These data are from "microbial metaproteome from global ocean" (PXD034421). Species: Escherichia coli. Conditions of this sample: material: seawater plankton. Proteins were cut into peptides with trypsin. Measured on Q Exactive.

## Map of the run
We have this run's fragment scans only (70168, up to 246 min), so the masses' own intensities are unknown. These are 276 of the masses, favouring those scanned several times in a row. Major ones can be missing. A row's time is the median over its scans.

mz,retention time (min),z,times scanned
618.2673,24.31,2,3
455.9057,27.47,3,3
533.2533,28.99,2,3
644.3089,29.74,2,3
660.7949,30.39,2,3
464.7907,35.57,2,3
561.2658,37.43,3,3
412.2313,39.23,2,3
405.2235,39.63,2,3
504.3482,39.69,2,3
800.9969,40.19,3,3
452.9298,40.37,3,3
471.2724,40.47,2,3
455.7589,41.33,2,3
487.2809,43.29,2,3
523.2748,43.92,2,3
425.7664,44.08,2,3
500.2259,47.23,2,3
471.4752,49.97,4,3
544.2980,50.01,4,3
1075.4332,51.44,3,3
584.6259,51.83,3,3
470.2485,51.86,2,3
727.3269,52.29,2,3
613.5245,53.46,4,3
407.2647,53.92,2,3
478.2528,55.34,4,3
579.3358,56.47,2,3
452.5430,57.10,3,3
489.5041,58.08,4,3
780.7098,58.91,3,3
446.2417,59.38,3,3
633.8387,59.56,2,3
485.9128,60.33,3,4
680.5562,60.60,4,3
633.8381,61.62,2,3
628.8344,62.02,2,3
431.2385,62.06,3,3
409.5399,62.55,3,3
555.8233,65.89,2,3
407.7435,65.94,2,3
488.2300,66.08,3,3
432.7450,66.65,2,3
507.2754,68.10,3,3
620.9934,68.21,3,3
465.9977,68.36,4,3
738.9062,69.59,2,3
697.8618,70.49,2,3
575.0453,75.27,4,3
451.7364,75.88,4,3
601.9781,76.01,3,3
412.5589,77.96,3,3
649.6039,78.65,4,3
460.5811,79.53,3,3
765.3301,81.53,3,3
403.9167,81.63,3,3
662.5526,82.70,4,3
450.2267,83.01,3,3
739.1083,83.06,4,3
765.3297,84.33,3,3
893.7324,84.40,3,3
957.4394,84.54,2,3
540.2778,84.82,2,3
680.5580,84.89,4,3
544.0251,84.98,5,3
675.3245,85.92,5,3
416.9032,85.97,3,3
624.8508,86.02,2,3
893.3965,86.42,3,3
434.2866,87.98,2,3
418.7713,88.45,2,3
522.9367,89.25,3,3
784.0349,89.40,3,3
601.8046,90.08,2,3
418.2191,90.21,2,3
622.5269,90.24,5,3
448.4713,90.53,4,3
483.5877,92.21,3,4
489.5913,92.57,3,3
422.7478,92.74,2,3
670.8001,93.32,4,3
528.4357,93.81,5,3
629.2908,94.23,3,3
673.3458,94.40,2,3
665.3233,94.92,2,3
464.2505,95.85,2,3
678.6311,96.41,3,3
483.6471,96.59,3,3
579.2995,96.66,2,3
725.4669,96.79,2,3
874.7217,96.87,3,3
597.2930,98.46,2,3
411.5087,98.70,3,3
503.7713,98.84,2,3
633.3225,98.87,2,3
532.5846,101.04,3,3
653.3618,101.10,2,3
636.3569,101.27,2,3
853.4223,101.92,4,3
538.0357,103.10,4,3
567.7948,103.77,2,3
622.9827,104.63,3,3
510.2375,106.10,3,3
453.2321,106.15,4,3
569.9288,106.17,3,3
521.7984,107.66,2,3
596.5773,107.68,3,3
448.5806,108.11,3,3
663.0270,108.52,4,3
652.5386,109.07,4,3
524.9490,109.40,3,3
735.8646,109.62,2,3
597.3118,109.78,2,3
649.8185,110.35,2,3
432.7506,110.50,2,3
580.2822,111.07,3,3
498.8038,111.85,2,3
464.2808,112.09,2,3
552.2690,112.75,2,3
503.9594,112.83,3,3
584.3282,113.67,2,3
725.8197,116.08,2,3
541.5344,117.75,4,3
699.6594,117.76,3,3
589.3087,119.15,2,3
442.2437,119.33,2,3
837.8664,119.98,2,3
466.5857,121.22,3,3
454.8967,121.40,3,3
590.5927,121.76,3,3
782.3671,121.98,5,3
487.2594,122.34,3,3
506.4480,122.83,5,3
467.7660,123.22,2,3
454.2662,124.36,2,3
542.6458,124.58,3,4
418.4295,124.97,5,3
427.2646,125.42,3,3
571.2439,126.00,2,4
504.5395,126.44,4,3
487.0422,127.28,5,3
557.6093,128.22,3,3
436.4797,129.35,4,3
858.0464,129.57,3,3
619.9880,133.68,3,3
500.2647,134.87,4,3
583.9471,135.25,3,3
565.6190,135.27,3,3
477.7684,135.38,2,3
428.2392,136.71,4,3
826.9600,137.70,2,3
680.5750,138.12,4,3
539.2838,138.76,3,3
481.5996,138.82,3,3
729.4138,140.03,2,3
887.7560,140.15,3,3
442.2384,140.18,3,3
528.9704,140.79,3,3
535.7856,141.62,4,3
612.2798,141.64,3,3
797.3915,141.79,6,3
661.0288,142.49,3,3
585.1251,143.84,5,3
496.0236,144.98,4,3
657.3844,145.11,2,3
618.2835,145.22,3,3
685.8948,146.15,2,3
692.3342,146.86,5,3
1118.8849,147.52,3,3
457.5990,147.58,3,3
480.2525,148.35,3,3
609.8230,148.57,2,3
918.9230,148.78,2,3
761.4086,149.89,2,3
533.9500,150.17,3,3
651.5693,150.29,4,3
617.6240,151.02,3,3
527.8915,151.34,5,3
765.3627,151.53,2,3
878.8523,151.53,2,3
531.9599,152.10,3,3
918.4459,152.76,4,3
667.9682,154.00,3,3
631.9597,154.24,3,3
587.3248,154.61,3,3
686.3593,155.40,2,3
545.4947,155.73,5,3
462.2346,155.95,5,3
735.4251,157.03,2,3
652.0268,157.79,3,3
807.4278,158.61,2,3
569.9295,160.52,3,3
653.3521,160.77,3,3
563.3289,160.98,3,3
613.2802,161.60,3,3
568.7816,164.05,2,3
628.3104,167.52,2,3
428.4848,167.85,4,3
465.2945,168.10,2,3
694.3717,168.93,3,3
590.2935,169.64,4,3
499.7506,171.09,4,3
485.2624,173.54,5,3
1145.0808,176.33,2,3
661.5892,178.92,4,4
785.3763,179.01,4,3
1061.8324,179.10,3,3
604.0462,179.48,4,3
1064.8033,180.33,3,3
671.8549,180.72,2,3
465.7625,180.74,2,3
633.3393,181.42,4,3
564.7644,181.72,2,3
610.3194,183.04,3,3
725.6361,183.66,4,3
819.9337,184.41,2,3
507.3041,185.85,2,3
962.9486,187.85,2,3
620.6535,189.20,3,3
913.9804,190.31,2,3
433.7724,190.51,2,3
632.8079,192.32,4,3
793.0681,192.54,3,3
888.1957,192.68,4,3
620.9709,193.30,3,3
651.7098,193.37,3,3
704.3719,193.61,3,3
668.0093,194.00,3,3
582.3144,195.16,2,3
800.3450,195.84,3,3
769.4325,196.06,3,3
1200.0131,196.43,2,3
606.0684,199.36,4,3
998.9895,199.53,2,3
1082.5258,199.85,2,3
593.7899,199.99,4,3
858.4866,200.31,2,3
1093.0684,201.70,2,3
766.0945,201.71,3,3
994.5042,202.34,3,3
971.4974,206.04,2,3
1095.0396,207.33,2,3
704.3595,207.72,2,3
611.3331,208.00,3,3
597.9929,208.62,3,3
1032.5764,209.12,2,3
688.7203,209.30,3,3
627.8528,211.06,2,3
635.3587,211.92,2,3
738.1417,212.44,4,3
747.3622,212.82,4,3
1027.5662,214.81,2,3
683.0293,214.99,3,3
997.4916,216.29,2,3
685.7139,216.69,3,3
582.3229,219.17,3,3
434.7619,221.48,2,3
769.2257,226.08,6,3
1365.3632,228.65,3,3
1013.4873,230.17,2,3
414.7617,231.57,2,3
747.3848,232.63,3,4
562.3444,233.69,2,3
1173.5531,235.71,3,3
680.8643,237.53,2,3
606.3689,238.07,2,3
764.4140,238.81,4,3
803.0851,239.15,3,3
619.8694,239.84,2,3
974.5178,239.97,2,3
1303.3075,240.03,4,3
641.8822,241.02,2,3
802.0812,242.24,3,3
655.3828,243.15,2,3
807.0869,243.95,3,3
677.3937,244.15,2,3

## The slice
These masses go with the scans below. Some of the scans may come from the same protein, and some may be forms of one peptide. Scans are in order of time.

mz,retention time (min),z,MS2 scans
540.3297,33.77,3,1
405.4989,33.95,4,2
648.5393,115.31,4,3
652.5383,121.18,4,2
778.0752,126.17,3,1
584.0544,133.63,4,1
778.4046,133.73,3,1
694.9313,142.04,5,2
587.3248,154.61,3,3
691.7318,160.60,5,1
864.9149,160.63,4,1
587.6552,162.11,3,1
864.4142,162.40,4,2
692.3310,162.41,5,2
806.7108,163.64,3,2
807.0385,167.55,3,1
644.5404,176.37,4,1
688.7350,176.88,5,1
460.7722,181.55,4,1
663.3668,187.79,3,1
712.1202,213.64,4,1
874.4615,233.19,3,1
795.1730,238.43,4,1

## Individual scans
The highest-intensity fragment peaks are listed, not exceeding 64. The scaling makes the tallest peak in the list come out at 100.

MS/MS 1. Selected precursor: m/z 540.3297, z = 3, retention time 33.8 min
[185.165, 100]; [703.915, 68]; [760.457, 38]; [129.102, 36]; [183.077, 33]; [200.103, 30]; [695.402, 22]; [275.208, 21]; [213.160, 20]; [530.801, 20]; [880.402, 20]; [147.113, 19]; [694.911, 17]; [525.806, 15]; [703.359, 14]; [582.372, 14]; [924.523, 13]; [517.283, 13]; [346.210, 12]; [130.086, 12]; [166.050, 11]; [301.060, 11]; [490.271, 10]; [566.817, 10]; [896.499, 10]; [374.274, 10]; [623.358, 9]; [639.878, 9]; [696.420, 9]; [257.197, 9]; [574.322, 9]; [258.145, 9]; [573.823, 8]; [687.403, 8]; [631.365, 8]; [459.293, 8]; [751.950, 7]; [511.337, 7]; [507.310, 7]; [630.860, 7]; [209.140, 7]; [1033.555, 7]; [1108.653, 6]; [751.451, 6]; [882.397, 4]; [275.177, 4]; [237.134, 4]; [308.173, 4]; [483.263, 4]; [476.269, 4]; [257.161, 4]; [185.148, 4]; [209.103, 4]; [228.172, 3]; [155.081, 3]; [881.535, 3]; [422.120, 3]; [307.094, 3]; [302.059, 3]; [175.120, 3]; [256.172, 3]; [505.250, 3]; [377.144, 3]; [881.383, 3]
Best hit: VIQRLQGEIAHVKK (confidence 0.99)
Matched peaks:
a2 185.17
y12^2 703.92
y13^2 760.46
y1-H2O 129.10
y12-NH3^2 695.40
y2 275.21
b2 213.16
y1 147.11
y12-H2O^2 694.91
y5 582.37
b8 924.52
y1-NH3 130.09
y3 374.27
b11^2 623.36
y11^2 639.88
y2-H2O 257.20
y11-NH3^2 631.37
y13-NH3^2 751.95
y4 511.34
y13^3 507.31
int HV-CO 209.14
b10 1108.65
y13-H2O^2 751.45
int HV 237.13
int AHV 308.17
int AH 209.10
int VK 228.17
y4^2 256.17

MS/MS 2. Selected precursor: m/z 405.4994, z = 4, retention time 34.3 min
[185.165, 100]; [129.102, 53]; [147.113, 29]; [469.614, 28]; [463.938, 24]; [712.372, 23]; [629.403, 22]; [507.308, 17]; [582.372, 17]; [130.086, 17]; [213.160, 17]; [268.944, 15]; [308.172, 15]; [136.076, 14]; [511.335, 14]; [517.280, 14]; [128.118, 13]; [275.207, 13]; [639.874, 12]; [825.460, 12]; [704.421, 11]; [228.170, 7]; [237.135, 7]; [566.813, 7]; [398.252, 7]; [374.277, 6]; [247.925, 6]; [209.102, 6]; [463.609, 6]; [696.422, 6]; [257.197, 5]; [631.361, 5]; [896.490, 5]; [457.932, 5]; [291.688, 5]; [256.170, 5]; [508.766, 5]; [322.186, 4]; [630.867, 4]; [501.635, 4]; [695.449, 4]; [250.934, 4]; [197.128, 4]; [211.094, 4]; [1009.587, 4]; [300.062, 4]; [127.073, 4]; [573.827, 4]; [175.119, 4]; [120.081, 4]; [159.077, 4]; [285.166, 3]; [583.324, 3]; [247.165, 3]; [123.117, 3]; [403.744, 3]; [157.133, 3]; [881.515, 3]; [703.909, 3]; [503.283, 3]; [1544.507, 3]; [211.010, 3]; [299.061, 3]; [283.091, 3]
Same neutral mass as scan 1, at another charge. Shared peaks include scan 1's y2, y3, y4, y4^2, y5, y11^2, y12^2 and y13^3.
Best hit: VIQRLQGEIAHVKK (confidence 0.99)
Matched peaks:
a2 185.17
y1-H2O 129.10
y1 147.11
y12^3 469.61
y13^3 507.31
y5 582.37
y1-NH3 130.09
b2 213.16
int AHV 308.17
y4 511.34
y2 275.21
y11^2 639.87
int VK 228.17
int HV 237.14
b7^2 398.25
y3 374.28
int AH 209.10
y2-H2O 257.20
y11-NH3^2 631.36
y5^2 291.69
y4^2 256.17
int IAH 322.19
y6 695.45
y9 1009.59
int QR 285.17
y7-H2O^2 403.74
y8 881.52
y12^2 703.91

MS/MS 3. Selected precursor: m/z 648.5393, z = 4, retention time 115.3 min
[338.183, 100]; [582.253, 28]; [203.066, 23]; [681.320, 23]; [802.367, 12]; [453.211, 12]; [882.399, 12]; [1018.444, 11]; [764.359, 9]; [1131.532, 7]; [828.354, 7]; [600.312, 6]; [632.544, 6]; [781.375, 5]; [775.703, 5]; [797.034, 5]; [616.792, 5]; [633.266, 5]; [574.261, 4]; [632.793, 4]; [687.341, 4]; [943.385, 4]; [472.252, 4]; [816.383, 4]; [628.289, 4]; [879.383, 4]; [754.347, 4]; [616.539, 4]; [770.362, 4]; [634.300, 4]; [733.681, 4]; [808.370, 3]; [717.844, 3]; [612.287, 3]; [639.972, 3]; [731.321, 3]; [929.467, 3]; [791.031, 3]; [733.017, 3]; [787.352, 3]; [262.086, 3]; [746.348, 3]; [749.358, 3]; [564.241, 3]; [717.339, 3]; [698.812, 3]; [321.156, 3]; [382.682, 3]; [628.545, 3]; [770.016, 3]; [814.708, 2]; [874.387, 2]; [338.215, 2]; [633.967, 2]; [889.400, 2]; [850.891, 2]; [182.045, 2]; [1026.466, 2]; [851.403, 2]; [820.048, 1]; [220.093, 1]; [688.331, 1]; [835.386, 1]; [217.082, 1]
Best hit: SDQSRLDSELKNM[+15.9949]QDM[+15.9949]VEDYR (confidence 0.99)
Matched peaks:
y2 338.18
y4 582.25
b2 203.07
y5 681.32
b7 802.37
y3 453.21
b15^2 882.40
b9 1018.44
y6-CH4SO 764.36
b10 1131.53
y6 828.35
precursor-CH4SO^4 632.54
y19^3 797.03
b5 574.26
precursor-CH4SO^4+i 632.79
b6 687.34
y7 943.39
int SRLD 472.25
b14-NH3^2 816.38
y7-CH4SO 879.38
y18^3 754.35
y12^2 787.35
int NM[+15.9949] 262.09
y4-H2O 564.24
y2-NH3 321.16
b8 889.40
int SE 217.08

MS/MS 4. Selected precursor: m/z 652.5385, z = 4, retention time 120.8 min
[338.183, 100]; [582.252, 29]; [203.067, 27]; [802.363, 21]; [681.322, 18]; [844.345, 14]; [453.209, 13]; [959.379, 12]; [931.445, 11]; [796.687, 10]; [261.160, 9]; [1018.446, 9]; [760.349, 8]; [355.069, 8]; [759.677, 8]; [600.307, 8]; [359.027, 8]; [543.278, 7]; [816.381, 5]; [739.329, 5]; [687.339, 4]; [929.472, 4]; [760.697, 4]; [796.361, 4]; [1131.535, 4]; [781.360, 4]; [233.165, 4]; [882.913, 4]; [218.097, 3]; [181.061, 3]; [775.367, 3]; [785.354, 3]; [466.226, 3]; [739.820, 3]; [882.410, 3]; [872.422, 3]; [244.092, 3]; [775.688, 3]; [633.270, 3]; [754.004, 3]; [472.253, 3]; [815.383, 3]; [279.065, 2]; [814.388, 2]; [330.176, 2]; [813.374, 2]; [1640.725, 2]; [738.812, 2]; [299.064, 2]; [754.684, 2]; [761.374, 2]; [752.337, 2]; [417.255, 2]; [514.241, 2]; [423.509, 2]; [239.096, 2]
Against scan 3, this peptide measures about 16.00 Da heavier. Shared peaks include scan 3's b7, b9, b10, b15^2, y2, y3, y4 and y5. Moved by the same mass, divided by the ion's charge: scan 3's y6 to 844.35, y7 to 959.38, y18^3 to 759.68.
Best hit: SDQSRLDSELKNM[+15.9949]QDM[+31.9898]VEDYR (confidence 0.90)
Matched peaks:
y2 338.18
y4 582.25
b2 203.07
b7 802.36
y5 681.32
y6 844.35
y3 453.21
y7 959.38
b9 1018.45
y18^3 759.68
b14-NH3^2 816.38
b6 687.34
b10 1131.54
b15^2+i 882.91
b7-NH3 785.35
b15^2 882.41
int DQ 244.09
int SRLD 472.25
int DM[+31.9898] 279.07
y11^2 738.81
b13-NH3^2 752.34

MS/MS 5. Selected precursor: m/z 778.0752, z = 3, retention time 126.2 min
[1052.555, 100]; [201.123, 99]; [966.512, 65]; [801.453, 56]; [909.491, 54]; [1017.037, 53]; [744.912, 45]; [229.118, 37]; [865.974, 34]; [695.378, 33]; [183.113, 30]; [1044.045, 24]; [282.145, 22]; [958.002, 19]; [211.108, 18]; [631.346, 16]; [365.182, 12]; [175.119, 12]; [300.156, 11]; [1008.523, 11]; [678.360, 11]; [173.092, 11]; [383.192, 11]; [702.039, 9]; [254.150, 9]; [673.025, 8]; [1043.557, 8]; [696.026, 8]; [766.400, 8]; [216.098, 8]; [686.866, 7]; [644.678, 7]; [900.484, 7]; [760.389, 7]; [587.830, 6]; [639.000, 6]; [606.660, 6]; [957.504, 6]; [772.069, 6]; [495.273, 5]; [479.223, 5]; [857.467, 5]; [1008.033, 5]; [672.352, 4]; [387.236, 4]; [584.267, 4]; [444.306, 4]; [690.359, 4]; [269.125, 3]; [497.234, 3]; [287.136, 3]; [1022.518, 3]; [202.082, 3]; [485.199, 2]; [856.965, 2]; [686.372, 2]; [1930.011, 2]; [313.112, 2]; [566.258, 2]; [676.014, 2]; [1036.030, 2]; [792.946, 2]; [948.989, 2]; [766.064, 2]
Best hit: EVATNSELVQSGKSEISELRR (confidence 0.99)
Matched peaks:
y19^2 1052.56
a2 201.12
y17^2 966.51
y14^2 801.45
y16^2 909.49
y18^2 1017.04
y13^2 744.91
b2 229.12
y15^2 865.97
y12^2 695.38
y19-NH3^2 1044.05
b3-H2O 282.15
y17-NH3^2 958.00
b2-H2O 211.11
y11^2 631.35
y1 175.12
b3 300.16
y18-NH3^2 1008.52
y18^3 678.36
int AT 173.09
b4-H2O 383.19
y19^3 702.04
y19-H2O^2 1043.56
int TN 216.10
y12-NH3^2 686.87
y16-H2O^2 900.48
y10^2 587.83
y17-H2O^2 957.50
precursor-H2O^3 772.07
y8^2 495.27
y15-NH3^2 857.47
y18-H2O^2 1008.03
y6^2 387.24
b6-H2O 584.27
y3 444.31
int ATN-H2O 269.13
b5-H2O 497.23
int ATN 287.14
int NS 202.08
y15-H2O^2 856.97
y12-H2O^2 686.37
y14-NH3^2 792.95

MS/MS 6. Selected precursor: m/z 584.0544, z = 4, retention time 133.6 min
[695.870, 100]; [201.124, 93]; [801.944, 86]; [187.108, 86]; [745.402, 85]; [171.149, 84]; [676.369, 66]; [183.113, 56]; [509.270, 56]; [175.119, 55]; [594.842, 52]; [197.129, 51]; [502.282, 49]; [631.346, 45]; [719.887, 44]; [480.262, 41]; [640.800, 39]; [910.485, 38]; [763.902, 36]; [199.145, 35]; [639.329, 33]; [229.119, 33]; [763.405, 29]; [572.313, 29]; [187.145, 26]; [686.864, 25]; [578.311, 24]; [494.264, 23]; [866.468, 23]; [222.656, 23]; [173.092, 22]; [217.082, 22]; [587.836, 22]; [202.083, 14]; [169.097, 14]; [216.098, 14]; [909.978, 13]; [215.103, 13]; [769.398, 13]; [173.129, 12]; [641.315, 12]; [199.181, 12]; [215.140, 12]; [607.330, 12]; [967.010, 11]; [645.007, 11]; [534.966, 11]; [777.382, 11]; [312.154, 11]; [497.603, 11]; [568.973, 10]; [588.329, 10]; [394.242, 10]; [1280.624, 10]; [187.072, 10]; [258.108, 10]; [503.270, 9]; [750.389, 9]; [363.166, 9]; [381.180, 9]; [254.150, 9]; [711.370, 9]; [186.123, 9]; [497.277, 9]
Against scan 5, the neutral mass is about 0.98 Da heavier. The peaks in common include that scan's b2, y1, y10^2 and y11^2. Shifted by that mass, divided by the ion's charge: that scan's y12^2 to 695.87, y13^2 to 745.40, y14^2 to 801.94, y15^2 to 866.47, y16^2 to 909.98.
Best hit: EVATNSELVQ[+0.9840]SGKSEISELRR (confidence 0.99)
Matched peaks:
y12^2 695.87
a2 201.12
y14^2 801.94
y13^2 745.40
y18^4 509.27
y1 175.12
y11^2 631.35
b2 229.12
y12-H2O^2 686.86
y15^2 866.47
y3^2 222.66
y10^2 587.84
y16^2 909.98
y17^2 967.01
y17^3 645.01
y14^3 534.97
y13^3 497.28

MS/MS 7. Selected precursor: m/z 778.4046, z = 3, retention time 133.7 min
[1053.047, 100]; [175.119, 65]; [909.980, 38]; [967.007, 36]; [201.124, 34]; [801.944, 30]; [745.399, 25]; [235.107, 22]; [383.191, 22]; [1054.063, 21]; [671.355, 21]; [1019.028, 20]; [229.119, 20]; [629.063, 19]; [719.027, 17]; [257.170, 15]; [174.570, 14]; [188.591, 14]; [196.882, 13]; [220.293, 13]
Same neutral mass as scan 6, at another charge and at about the same time. The peaks in common include that scan's b2, y1, y13^2, y14^2, y16^2 and y17^2.
Best hit: EVATNSELVQ[+0.9840]SGKSEISELRR (confidence 0.70)
Matched peaks:
y19^2 1053.05
y1 175.12
y16^2 909.98
y17^2 967.01
a2 201.12
y14^2 801.94
y13^2 745.40
b4-H2O 383.19
b2 229.12

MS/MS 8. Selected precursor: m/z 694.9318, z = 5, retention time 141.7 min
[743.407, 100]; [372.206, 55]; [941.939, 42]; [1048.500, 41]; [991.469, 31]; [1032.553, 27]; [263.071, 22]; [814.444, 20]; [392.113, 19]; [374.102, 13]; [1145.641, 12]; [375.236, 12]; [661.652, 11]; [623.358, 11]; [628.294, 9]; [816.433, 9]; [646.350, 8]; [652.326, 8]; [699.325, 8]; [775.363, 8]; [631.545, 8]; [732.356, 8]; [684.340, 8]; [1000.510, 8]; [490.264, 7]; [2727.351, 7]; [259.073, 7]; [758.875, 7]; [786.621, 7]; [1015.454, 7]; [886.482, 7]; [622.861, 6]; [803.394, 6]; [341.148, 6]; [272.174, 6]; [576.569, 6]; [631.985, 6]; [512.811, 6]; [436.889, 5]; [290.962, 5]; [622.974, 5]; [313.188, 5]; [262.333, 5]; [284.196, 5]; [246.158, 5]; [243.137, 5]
Best hit: KNHEEEM[+15.9949]LALRGQTGGDVNVEM[+15.9949]DAAPGVDLSR (confidence 0.90)
Matched peaks:
y7 743.41
y7^2 372.21
b17^2 941.94
b19^2 1048.50
b18^2 991.47
int M[+15.9949]D 263.07
y8 814.44
int EM[+15.9949]D 392.11
int EM[+15.9949]D-H2O 374.10
y3 375.24
b17^3 628.29
y6 646.35
b19^3 699.33
b21^3 775.36
b20^3 732.36
b11^2 684.34
y10 1000.51
y4 490.26
y20-NH3^2 1015.45
int VNV 313.19

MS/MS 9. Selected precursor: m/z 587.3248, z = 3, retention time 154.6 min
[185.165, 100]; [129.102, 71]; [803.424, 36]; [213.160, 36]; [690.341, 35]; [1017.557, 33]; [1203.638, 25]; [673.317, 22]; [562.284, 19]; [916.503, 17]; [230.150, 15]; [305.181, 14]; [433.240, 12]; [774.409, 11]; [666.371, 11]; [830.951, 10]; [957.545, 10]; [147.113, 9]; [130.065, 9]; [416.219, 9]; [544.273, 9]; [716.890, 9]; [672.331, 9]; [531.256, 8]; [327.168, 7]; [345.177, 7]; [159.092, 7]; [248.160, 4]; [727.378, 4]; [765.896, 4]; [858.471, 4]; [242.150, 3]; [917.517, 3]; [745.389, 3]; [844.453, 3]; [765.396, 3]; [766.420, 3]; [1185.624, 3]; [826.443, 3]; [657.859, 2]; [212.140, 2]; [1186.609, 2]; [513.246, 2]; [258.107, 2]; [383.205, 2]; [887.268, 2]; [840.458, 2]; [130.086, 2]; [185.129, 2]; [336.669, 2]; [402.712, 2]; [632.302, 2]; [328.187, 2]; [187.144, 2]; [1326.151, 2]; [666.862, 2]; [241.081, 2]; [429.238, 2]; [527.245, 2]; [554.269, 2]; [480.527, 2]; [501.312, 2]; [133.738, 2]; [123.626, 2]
Best hit: VLDTKWTLLQEQGTK (confidence 0.99)
Matched peaks:
a2 185.17
y1-H2O 129.10
y7 803.42
b2 213.16
y6 690.34
y9 1017.56
y10 1203.64
y6-NH3 673.32
y5 562.28
y8 916.50
y2-H2O 230.15
y3 305.18
y4 433.24
y13^2 774.41
y11^2 666.37
y14^2 830.95
b8 957.55
y1 147.11
y4-NH3 416.22
y5-H2O 544.27
y12^2 716.89
y6-H2O 672.33
int DTKW 531.26
int DTK-H2O 327.17
int DTK 345.18
immonium W 159.09
y2 248.16
y13-NH3^2 765.90
int LQ 242.15
b7 844.45
y13-H2O^2 765.40
y10-H2O 1185.62
b7-H2O 826.44
y11-NH3^2 657.86
y10-NH3 1186.61
int QE 258.11
y1-NH3 130.09
y6-H2O^2 336.67
b3 328.19
b4 429.24

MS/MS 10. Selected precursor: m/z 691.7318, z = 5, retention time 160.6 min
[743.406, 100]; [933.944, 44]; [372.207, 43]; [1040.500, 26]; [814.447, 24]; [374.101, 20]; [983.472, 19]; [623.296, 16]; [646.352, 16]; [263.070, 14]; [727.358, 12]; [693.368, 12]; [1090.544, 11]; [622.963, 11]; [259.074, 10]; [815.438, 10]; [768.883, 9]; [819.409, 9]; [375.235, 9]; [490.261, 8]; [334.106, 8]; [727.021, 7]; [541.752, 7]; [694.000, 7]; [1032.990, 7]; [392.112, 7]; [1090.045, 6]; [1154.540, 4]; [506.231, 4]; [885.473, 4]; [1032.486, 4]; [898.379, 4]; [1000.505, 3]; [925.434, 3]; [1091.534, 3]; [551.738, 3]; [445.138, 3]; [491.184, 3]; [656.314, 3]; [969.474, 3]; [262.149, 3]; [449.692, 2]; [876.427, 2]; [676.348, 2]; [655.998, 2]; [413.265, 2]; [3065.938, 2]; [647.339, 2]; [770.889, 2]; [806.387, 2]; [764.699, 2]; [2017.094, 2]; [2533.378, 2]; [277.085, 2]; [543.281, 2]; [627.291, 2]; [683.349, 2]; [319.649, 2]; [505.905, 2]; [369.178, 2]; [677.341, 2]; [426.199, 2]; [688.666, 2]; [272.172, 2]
Compared with scan 8, this peptide measures about 16.00 Da lighter. Shared peaks include that scan's y3, y4, y6, y7, y7^2, y8 and y10. Moved by the same mass, divided by the ion's charge: scan 8's b11^2 to 676.35, b17^2 to 933.94, b17^3 to 622.96, b18^2 to 983.47, b19^2 to 1040.50.
Best hit: KNHEEEMLALRGQTGGDVNVEM[+15.9949]DAAPGVDLSR (confidence 0.99)
Matched peaks:
y7 743.41
b17^2 933.94
y7^2 372.21
b19^2 1040.50
y8 814.45
int EM[+15.9949]D-H2O 374.10
b18^2 983.47
b17^3+i 623.30
y6 646.35
int M[+15.9949]D 263.07
b20^3+i 727.36
b20^2+i 1090.54
b17^3 622.96
int EM[+15.9949]-H2O 259.07
b13^2 768.88
b14^2 819.41
y3 375.24
y4 490.26
int M[+15.9949]DA 334.11
b20^3 727.02
b9^2 541.75
b19^3 694.00
int EM[+15.9949]D 392.11
b20^2 1090.05
b21^2 1154.54
b8^2 506.23
y9 885.47
b7 898.38
y10 1000.51
b17-NH3^2 925.43
int VEM[+15.9949]D 491.18
y2 262.15
b7^2 449.69
b16^2 876.43
b11^2 676.35
b18^3 656.00
int EM[+15.9949] 277.09
b5^2 319.65
int PGVD 369.18

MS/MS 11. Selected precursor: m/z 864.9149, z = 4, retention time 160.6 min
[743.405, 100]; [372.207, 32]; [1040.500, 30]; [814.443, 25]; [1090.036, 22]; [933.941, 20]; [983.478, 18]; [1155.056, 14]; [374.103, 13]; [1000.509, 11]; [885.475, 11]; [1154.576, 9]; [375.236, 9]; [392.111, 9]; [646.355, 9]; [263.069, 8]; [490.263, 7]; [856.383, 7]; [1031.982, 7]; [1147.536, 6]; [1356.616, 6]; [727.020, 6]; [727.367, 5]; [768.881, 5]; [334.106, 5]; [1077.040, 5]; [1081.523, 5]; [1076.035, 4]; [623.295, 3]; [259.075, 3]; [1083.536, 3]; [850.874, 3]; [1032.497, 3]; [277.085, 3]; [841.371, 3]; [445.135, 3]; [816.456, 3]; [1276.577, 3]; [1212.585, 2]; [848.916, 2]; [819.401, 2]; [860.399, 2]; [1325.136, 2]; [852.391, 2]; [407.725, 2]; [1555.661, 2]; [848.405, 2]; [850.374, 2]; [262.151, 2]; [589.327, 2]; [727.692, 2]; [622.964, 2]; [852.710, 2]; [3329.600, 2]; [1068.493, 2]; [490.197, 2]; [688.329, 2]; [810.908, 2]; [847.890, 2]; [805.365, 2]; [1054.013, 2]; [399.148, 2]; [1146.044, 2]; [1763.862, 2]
Best hit: KNHEEEMLALRGQTGGDVNVEM[+15.9949]DAAPGVDLSR picked at isotope +2 (confidence 0.99)
Matched peaks:
y7 743.41
y7^2 372.21
b19^2 1040.50
y8 814.44
b20^2 1090.04
b17^2 933.94
b18^2 983.48
int EM[+15.9949]D-H2O 374.10
y10 1000.51
y9 885.48
y3 375.24
int EM[+15.9949]D 392.11
y6 646.36
int M[+15.9949]D 263.07
y4 490.26
b19-NH3^2 1031.98
y11 1147.54
b25^2 1356.62
b20^3 727.02
b13^2 768.88
int M[+15.9949]DA 334.11
b20-NH3^2 1081.52
b17^3+i 623.30
int EM[+15.9949]-H2O 259.08
y11-CH4SO 1083.54
int EM[+15.9949] 277.09
y12 1276.58
y12-CH4SO 1212.59
b14^2 819.40
y16^2 852.39
y8^2 407.73
y2 262.15
y5 589.33
b17^3 622.96
int NVEM[+15.9949] 490.20
y13^2 688.33
b21-NH3^2 1146.04

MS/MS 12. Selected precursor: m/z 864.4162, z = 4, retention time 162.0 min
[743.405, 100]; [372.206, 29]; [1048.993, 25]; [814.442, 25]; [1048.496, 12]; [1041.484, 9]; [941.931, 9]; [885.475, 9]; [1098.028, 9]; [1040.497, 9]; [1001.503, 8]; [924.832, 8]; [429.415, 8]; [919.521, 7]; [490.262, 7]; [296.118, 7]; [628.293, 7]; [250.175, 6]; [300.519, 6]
The same neutral mass as scan 10, in a different charge state. A modification may sit on another residue here, which would move the fragments between the two sites. The peaks in common include scan 10's y4, y7, y7^2, y8 and y9.
Best hit: KNHEEEM[+15.9949]LALRGQTGGDVNVEMDAAPGVDLSR (confidence 0.50) / KNHEEEMLALRGQTGGDVNVEM[+15.9949]DAAPGVDLSR (confidence 0.10)
Matched peaks for the leading candidate:
y7 743.41
y7^2 372.21
b19^2+i 1048.99
y8 814.44
b19^2 1048.50
b17^2 941.93
y9 885.48
b20^2 1098.03
y4 490.26
b17^3 628.29

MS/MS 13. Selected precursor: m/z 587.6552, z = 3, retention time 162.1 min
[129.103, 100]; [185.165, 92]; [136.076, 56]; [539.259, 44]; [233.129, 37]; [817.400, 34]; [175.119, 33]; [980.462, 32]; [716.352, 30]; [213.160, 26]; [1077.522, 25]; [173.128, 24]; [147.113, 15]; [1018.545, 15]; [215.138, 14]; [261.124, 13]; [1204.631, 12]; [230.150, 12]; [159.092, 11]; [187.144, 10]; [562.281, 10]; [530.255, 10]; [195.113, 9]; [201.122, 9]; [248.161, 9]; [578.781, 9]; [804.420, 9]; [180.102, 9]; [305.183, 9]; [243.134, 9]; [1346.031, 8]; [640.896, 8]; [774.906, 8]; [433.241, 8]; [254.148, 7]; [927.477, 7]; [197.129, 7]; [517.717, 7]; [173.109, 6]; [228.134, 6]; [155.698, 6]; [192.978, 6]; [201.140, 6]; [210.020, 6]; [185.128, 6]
Relative to scan 9, this peptide measures about 0.99 Da heavier. Recurring here: that scan's b2, y1, y2, y3, y4 and y5. Moved by the same mass, divided by the ion's charge: scan 9's y7 to 804.42, y9 to 1018.55, y10 to 1204.63, y13^2 to 774.91.
Best hit: VLDTKWTLLQ[+0.9840]EQGTK (confidence 0.95)
Matched peaks:
y1-H2O 129.10
a2 185.17
b2 213.16
y1 147.11
y9 1018.55
y10 1204.63
y2-H2O 230.15
immonium W 159.09
y5 562.28
y2 248.16
y7 804.42
y3 305.18
y13^2 774.91
y4 433.24

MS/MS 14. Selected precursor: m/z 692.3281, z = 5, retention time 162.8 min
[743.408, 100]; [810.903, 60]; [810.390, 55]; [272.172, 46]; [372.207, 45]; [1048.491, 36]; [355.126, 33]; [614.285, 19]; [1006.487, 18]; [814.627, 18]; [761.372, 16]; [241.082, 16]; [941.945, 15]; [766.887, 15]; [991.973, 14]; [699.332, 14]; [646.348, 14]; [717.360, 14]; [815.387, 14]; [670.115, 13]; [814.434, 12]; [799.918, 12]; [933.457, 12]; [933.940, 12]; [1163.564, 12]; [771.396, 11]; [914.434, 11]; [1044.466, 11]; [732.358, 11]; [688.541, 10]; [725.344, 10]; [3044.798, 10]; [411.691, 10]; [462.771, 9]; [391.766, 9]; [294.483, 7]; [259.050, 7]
Best hit: KNHEEEM[+15.9949]LALRGQTGGDVNVEMDAAPGVDLSR picked at isotope +3 (confidence 0.30) / KNHEEEM[+15.9949]LALRGQTGGDVN[+0.9840]VEMDAAPGVDLSR picked at isotope +2 (confidence 0.10) / KN[+0.9840]HEEEM[+15.9949]LALRGQTGGDVNVEMDAAPGVDLSR picked at isotope +2 (confidence 0.10) / KNHEEEMLALRGQTGGDVNVEM[+15.9949]DAAPGVDLSR picked at isotope +3 (confidence 0.05)
Matched peaks for the leading candidate:
y7 743.41
y7^2 372.21
b19^2 1048.49
b17^2 941.95
b19^3 699.33
y6 646.35
y8 814.43
y21^2 1044.47
b20^3 732.36

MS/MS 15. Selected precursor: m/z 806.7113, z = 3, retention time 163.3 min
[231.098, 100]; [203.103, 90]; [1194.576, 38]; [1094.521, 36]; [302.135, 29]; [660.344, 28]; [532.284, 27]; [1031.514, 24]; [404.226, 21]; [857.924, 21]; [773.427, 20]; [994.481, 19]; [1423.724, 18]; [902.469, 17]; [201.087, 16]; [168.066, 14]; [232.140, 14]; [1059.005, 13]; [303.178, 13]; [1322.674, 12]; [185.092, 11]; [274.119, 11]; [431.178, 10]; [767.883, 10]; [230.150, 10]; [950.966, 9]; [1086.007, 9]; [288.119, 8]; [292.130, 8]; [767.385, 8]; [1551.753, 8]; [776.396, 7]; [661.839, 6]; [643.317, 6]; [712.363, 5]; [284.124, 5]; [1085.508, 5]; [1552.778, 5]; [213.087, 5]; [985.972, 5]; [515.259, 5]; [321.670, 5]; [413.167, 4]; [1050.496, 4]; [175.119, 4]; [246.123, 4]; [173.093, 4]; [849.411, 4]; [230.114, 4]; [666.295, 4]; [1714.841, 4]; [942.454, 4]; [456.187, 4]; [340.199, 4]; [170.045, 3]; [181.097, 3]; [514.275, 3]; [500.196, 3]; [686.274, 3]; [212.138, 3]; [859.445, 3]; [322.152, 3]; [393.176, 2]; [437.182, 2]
Best hit: TEAESWYQTKYEELQQTAGR (confidence 0.99)
Matched peaks:
b2 231.10
a2 203.10
y10 1194.58
y18^2 1094.52
b3 302.14
y6 660.34
y5 532.28
y9 1031.51
y4 404.23
y14^2 857.92
y7 773.43
y16^2 994.48
y12 1423.72
y8 902.47
int EA 201.09
y2 232.14
y17^2 1059.01
y3 303.18
y11 1322.67
int SW 274.12
b4 431.18
y13-NH3^2 767.88
int TK 230.15
y15^2 950.97
y18-NH3^2 1086.01
int AES 288.12
int YQ 292.13
y13-H2O^2 767.39
y13^2 776.40
y11^2 661.84
y6-NH3 643.32
y12^2 712.36
b3-H2O 284.12
y18-H2O^2 1085.51
b2-H2O 213.09
y16-NH3^2 985.97
y5-NH3 515.26
y6-H2O^2 321.67
b4-H2O 413.17
y17-NH3^2 1050.50
y1 175.12
int SW-CO 246.12
int TA 173.09
y14-NH3^2 849.41
int QT 230.11
y14 1714.84
y15-NH3^2 942.45
y5-H2O 514.28
b5-H2O 500.20
b6-H2O 686.27
int TK-H2O 212.14
int YQT 393.18
int SWY 437.18

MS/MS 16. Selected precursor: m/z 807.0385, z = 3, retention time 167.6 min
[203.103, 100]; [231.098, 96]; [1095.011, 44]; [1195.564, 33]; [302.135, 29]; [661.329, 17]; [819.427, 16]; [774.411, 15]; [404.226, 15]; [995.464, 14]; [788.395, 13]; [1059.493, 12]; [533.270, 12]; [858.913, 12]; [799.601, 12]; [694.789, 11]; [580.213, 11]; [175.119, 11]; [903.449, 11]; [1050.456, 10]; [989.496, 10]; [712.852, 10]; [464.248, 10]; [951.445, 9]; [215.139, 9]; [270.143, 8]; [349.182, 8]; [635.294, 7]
Against scan 15, this peptide measures about 0.98 Da heavier. Recurring here: scan 15's b2, b3, y1 and y4. Shifted by that mass: scan 15's y5 to 533.27, y6 to 661.33, y7 to 774.41, y8 to 903.45, y10 to 1195.56.
Best hit: TEAESWYQTKYEELQQ[+0.9840]TAGR (confidence 0.95)
Matched peaks:
a2 203.10
b2 231.10
y18^2 1095.01
y10 1195.56
b3 302.14
y6 661.33
y7 774.41
y4 404.23
y17^2 1059.49
y5 533.27
y1 175.12
y8 903.45
b17-NH3^2 1050.46
y12^2 712.85

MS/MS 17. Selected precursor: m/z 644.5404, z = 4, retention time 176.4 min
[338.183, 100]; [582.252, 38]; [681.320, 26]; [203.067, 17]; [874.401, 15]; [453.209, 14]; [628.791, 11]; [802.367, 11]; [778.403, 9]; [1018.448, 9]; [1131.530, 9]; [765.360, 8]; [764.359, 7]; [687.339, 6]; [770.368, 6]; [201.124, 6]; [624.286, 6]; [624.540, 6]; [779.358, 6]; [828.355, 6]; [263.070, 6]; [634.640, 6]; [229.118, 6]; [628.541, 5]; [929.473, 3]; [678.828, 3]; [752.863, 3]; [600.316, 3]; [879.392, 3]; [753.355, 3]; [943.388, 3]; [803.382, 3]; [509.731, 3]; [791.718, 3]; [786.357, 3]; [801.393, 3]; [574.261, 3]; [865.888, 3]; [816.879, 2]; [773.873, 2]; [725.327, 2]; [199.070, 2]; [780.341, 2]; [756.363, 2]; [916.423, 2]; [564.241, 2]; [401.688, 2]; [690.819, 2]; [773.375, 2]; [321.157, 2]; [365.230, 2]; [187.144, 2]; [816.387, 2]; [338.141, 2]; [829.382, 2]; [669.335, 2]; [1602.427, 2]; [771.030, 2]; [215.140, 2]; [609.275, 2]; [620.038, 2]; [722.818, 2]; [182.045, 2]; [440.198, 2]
Compared with scan 3, the neutral mass is about 16.00 Da lighter. Recurring here: scan 3's b9, b10, y2, y3, y4, y5, y6 and y7. Shifted by that mass, divided by the ion's charge: scan 3's b15^2 to 874.40, y12^2 to 779.36.
Best hit: SDQSRLDSELKNMQDM[+15.9949]VEDYR (confidence 0.99)
Matched peaks:
y2 338.18
y4 582.25
y5 681.32
b2 203.07
b15^2 874.40
y3 453.21
precursor-CH4SO^4+i 628.79
b7 802.37
b9 1018.45
b10 1131.53
y6-CH4SO 764.36
b6 687.34
int LD-CO 201.12
y12^2 779.36
y6 828.36
int DM[+15.9949] 263.07
int LD 229.12
precursor-CH4SO^4 628.54
b12-NH3^2 678.83
b13^2 752.86
y7-CH4SO 879.39
y7 943.39
b9^2 509.73
b5 574.26
b15-NH3^2 865.89
b14^2 816.88
y4-H2O 564.24
b7^2 401.69
y11-CH4SO^2 690.82
y2-NH3 321.16
b6-H2O 669.34
y11^2 722.82

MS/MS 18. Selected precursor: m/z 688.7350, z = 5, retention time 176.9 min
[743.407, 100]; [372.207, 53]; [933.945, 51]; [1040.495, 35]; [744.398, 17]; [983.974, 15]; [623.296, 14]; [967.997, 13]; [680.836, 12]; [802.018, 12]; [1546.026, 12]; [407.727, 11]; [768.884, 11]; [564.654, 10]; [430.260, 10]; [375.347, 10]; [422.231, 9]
Best hit: KNHEEEMLALRGQTGGDVNVEMDAAPGVDLSR picked at isotope +1 (confidence 0.60)
Matched peaks:
y7 743.41
y7^2 372.21
b17^2 933.95
b19^2 1040.50
y8^2 407.73
b13^2 768.88

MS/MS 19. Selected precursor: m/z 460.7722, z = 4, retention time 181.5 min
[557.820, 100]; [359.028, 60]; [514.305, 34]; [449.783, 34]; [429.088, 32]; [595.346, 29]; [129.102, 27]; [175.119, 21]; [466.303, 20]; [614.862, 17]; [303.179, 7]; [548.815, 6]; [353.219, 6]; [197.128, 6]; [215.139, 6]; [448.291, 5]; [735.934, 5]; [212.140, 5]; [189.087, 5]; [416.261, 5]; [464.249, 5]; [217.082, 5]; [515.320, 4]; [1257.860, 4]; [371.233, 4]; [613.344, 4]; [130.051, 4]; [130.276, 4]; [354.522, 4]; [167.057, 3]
Best hit: EIKIEISELNRVIQR (confidence 0.99)
Matched peaks:
y9^2 557.82
y8^2 514.31
y7^2 449.78
b5-H2O 595.35
y1 175.12
b4-H2O 466.30
y2 303.18
y9-H2O^2 548.82
b3-H2O 353.22
a2 215.14
int SE-CO 189.09
y3 416.26
int SE 217.08
b3 371.23

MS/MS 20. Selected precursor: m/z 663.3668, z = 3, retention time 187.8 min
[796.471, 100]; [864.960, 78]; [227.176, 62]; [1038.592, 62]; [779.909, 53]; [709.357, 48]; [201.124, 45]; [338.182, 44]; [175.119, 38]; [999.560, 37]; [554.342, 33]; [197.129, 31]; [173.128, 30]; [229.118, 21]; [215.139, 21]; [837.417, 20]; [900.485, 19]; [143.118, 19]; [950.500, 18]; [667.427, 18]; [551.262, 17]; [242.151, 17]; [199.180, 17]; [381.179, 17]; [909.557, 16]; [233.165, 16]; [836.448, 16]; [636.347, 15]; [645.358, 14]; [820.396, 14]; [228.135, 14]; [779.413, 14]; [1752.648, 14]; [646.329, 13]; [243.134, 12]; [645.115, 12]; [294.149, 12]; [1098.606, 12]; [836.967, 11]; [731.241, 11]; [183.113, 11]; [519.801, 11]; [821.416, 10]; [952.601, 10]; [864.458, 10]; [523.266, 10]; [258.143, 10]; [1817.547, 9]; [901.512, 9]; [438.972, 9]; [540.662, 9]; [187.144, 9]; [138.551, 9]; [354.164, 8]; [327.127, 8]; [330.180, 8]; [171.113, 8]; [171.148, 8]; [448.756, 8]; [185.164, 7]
Best hit: RVLQGLEIELQSQLSM[+15.9949]K (confidence 0.99)
Matched peaks:
b7 796.47
b9 1038.59
y6 709.36
b5 554.34
y7 837.42
y8 950.50
b6 667.43
y3 381.18
b8 909.56
y6-CH4SO 645.36
y7-NH3 820.40
y2 294.15
b9^2 519.80

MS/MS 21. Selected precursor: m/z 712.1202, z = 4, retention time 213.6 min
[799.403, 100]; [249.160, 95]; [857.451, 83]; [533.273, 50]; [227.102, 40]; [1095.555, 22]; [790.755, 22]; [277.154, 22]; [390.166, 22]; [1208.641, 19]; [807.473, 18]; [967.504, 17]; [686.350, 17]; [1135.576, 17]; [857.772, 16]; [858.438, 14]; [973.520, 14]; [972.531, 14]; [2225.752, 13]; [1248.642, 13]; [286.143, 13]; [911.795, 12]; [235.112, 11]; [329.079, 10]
Best hit: LYAEERYPILPEYLQC[+57.0215]VKELYR (confidence 0.90)
Matched peaks:
y12^2 799.40
a2 249.16
y12^3 533.27
int PE 227.10
y8 1095.56
b2 277.15
int PEY 390.17
y9 1208.64
y6 807.47
y7 967.50
y10^2 686.35
b9 1135.58
b10 1248.64

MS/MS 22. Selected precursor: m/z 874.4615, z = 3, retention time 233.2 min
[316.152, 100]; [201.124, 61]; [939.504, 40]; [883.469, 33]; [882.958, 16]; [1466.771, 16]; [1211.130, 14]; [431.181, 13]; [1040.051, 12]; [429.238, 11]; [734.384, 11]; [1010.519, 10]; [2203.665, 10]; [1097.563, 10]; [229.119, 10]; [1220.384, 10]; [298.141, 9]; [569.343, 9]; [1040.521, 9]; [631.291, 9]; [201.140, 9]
Best hit: SLDLDSIIAEVKAQYEDIAQK[+57.0215]SK (confidence 0.15) / SLDLDSIIAEVK[+57.0215]AQYEDIAQKSK (confidence 0.15)
Matched peaks for the leading candidate:
b3 316.15
b2 201.12
y16^2 939.50
y15^2 882.96
b14-NH3 1466.77
y21^2 1211.13
int DLDS 431.18
b4 429.24
int LD 229.12
b3-H2O 298.14
b6 631.29

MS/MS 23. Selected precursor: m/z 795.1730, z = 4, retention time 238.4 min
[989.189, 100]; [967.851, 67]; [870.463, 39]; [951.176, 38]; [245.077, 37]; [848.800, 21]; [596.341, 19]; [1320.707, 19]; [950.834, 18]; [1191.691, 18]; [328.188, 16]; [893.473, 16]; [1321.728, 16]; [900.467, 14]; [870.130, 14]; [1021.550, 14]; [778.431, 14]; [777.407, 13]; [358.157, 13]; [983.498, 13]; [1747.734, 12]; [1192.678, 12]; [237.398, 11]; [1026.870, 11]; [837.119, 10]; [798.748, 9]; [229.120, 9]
Best hit: VLDELTLARTDLEM[+15.9949]QIEGLKEELAYLR (confidence 0.90)
Matched peaks:
y25^3 989.19
y22^3+i 870.46
y24^3+i 951.18
int DE 245.08
y10^2 596.34
y11 1320.71
y24^3 950.83
y10 1191.69
b3 328.19
y7 893.47
y22^3 870.13
y8 1021.55
y26^3 1026.87
y20^3 798.75
int LD 229.12

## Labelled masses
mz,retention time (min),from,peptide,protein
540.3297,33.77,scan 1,VIQRLQGEIAHVKK,-
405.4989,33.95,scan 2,VIQRLQGEIAHVKK,-
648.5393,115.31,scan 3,SDQSRLDSELKNM[+15.9949]QDM[+15.9949]VEDYR,-
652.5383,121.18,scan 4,SDQSRLDSELKNM[+15.9949]QDM[+31.9898]VEDYR,-
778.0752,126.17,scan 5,EVATNSELVQSGKSEISELRR,-
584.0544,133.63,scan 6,EVATNSELVQ[+0.9840]SGKSEISELRR,-
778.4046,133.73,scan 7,EVATNSELVQ[+0.9840]SGKSEISELRR (uncertain),-
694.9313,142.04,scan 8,KNHEEEM[+15.9949]LALRGQTGGDVNVEM[+15.9949]DAAPGVDLSR,-
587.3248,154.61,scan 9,VLDTKWTLLQEQGTK,-
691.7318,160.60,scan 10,KNHEEEMLALRGQTGGDVNVEM[+15.9949]DAAPGVDLSR,-
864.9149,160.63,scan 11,KNHEEEMLALRGQTGGDVNVEM[+15.9949]DAAPGVDLSR picked at isotope +2,-
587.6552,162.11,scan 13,VLDTKWTLLQ[+0.9840]EQGTK,-
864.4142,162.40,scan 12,KNHEEEM[+15.9949]LALRGQTGGDVNVEMDAAPGVDLSR (uncertain),-
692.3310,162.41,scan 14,KNHEEEM[+15.9949]LALRGQTGGDVNVEMDAAPGVDLSR picked at isotope +3 (only a guess),-
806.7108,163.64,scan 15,TEAESWYQTKYEELQQTAGR,-
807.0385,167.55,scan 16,TEAESWYQTKYEELQQ[+0.9840]TAGR,-
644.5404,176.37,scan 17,SDQSRLDSELKNMQDM[+15.9949]VEDYR,-
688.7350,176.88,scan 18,KNHEEEMLALRGQTGGDVNVEMDAAPGVDLSR picked at isotope +1 (uncertain),-
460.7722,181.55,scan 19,EIKIEISELNRVIQR,-
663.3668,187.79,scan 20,RVLQGLEIELQSQLSM[+15.9949]K,-
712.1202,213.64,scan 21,LYAEERYPILPEYLQC[+57.0215]VKELYR,"SERPINB14 of Gallus gallus, a contaminant"
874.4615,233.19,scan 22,SLDLDSIIAEVKAQYEDIAQK[+57.0215]SK (only a guess),-
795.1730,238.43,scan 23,VLDELTLARTDLEM[+15.9949]QIEGLKEELAYLR,-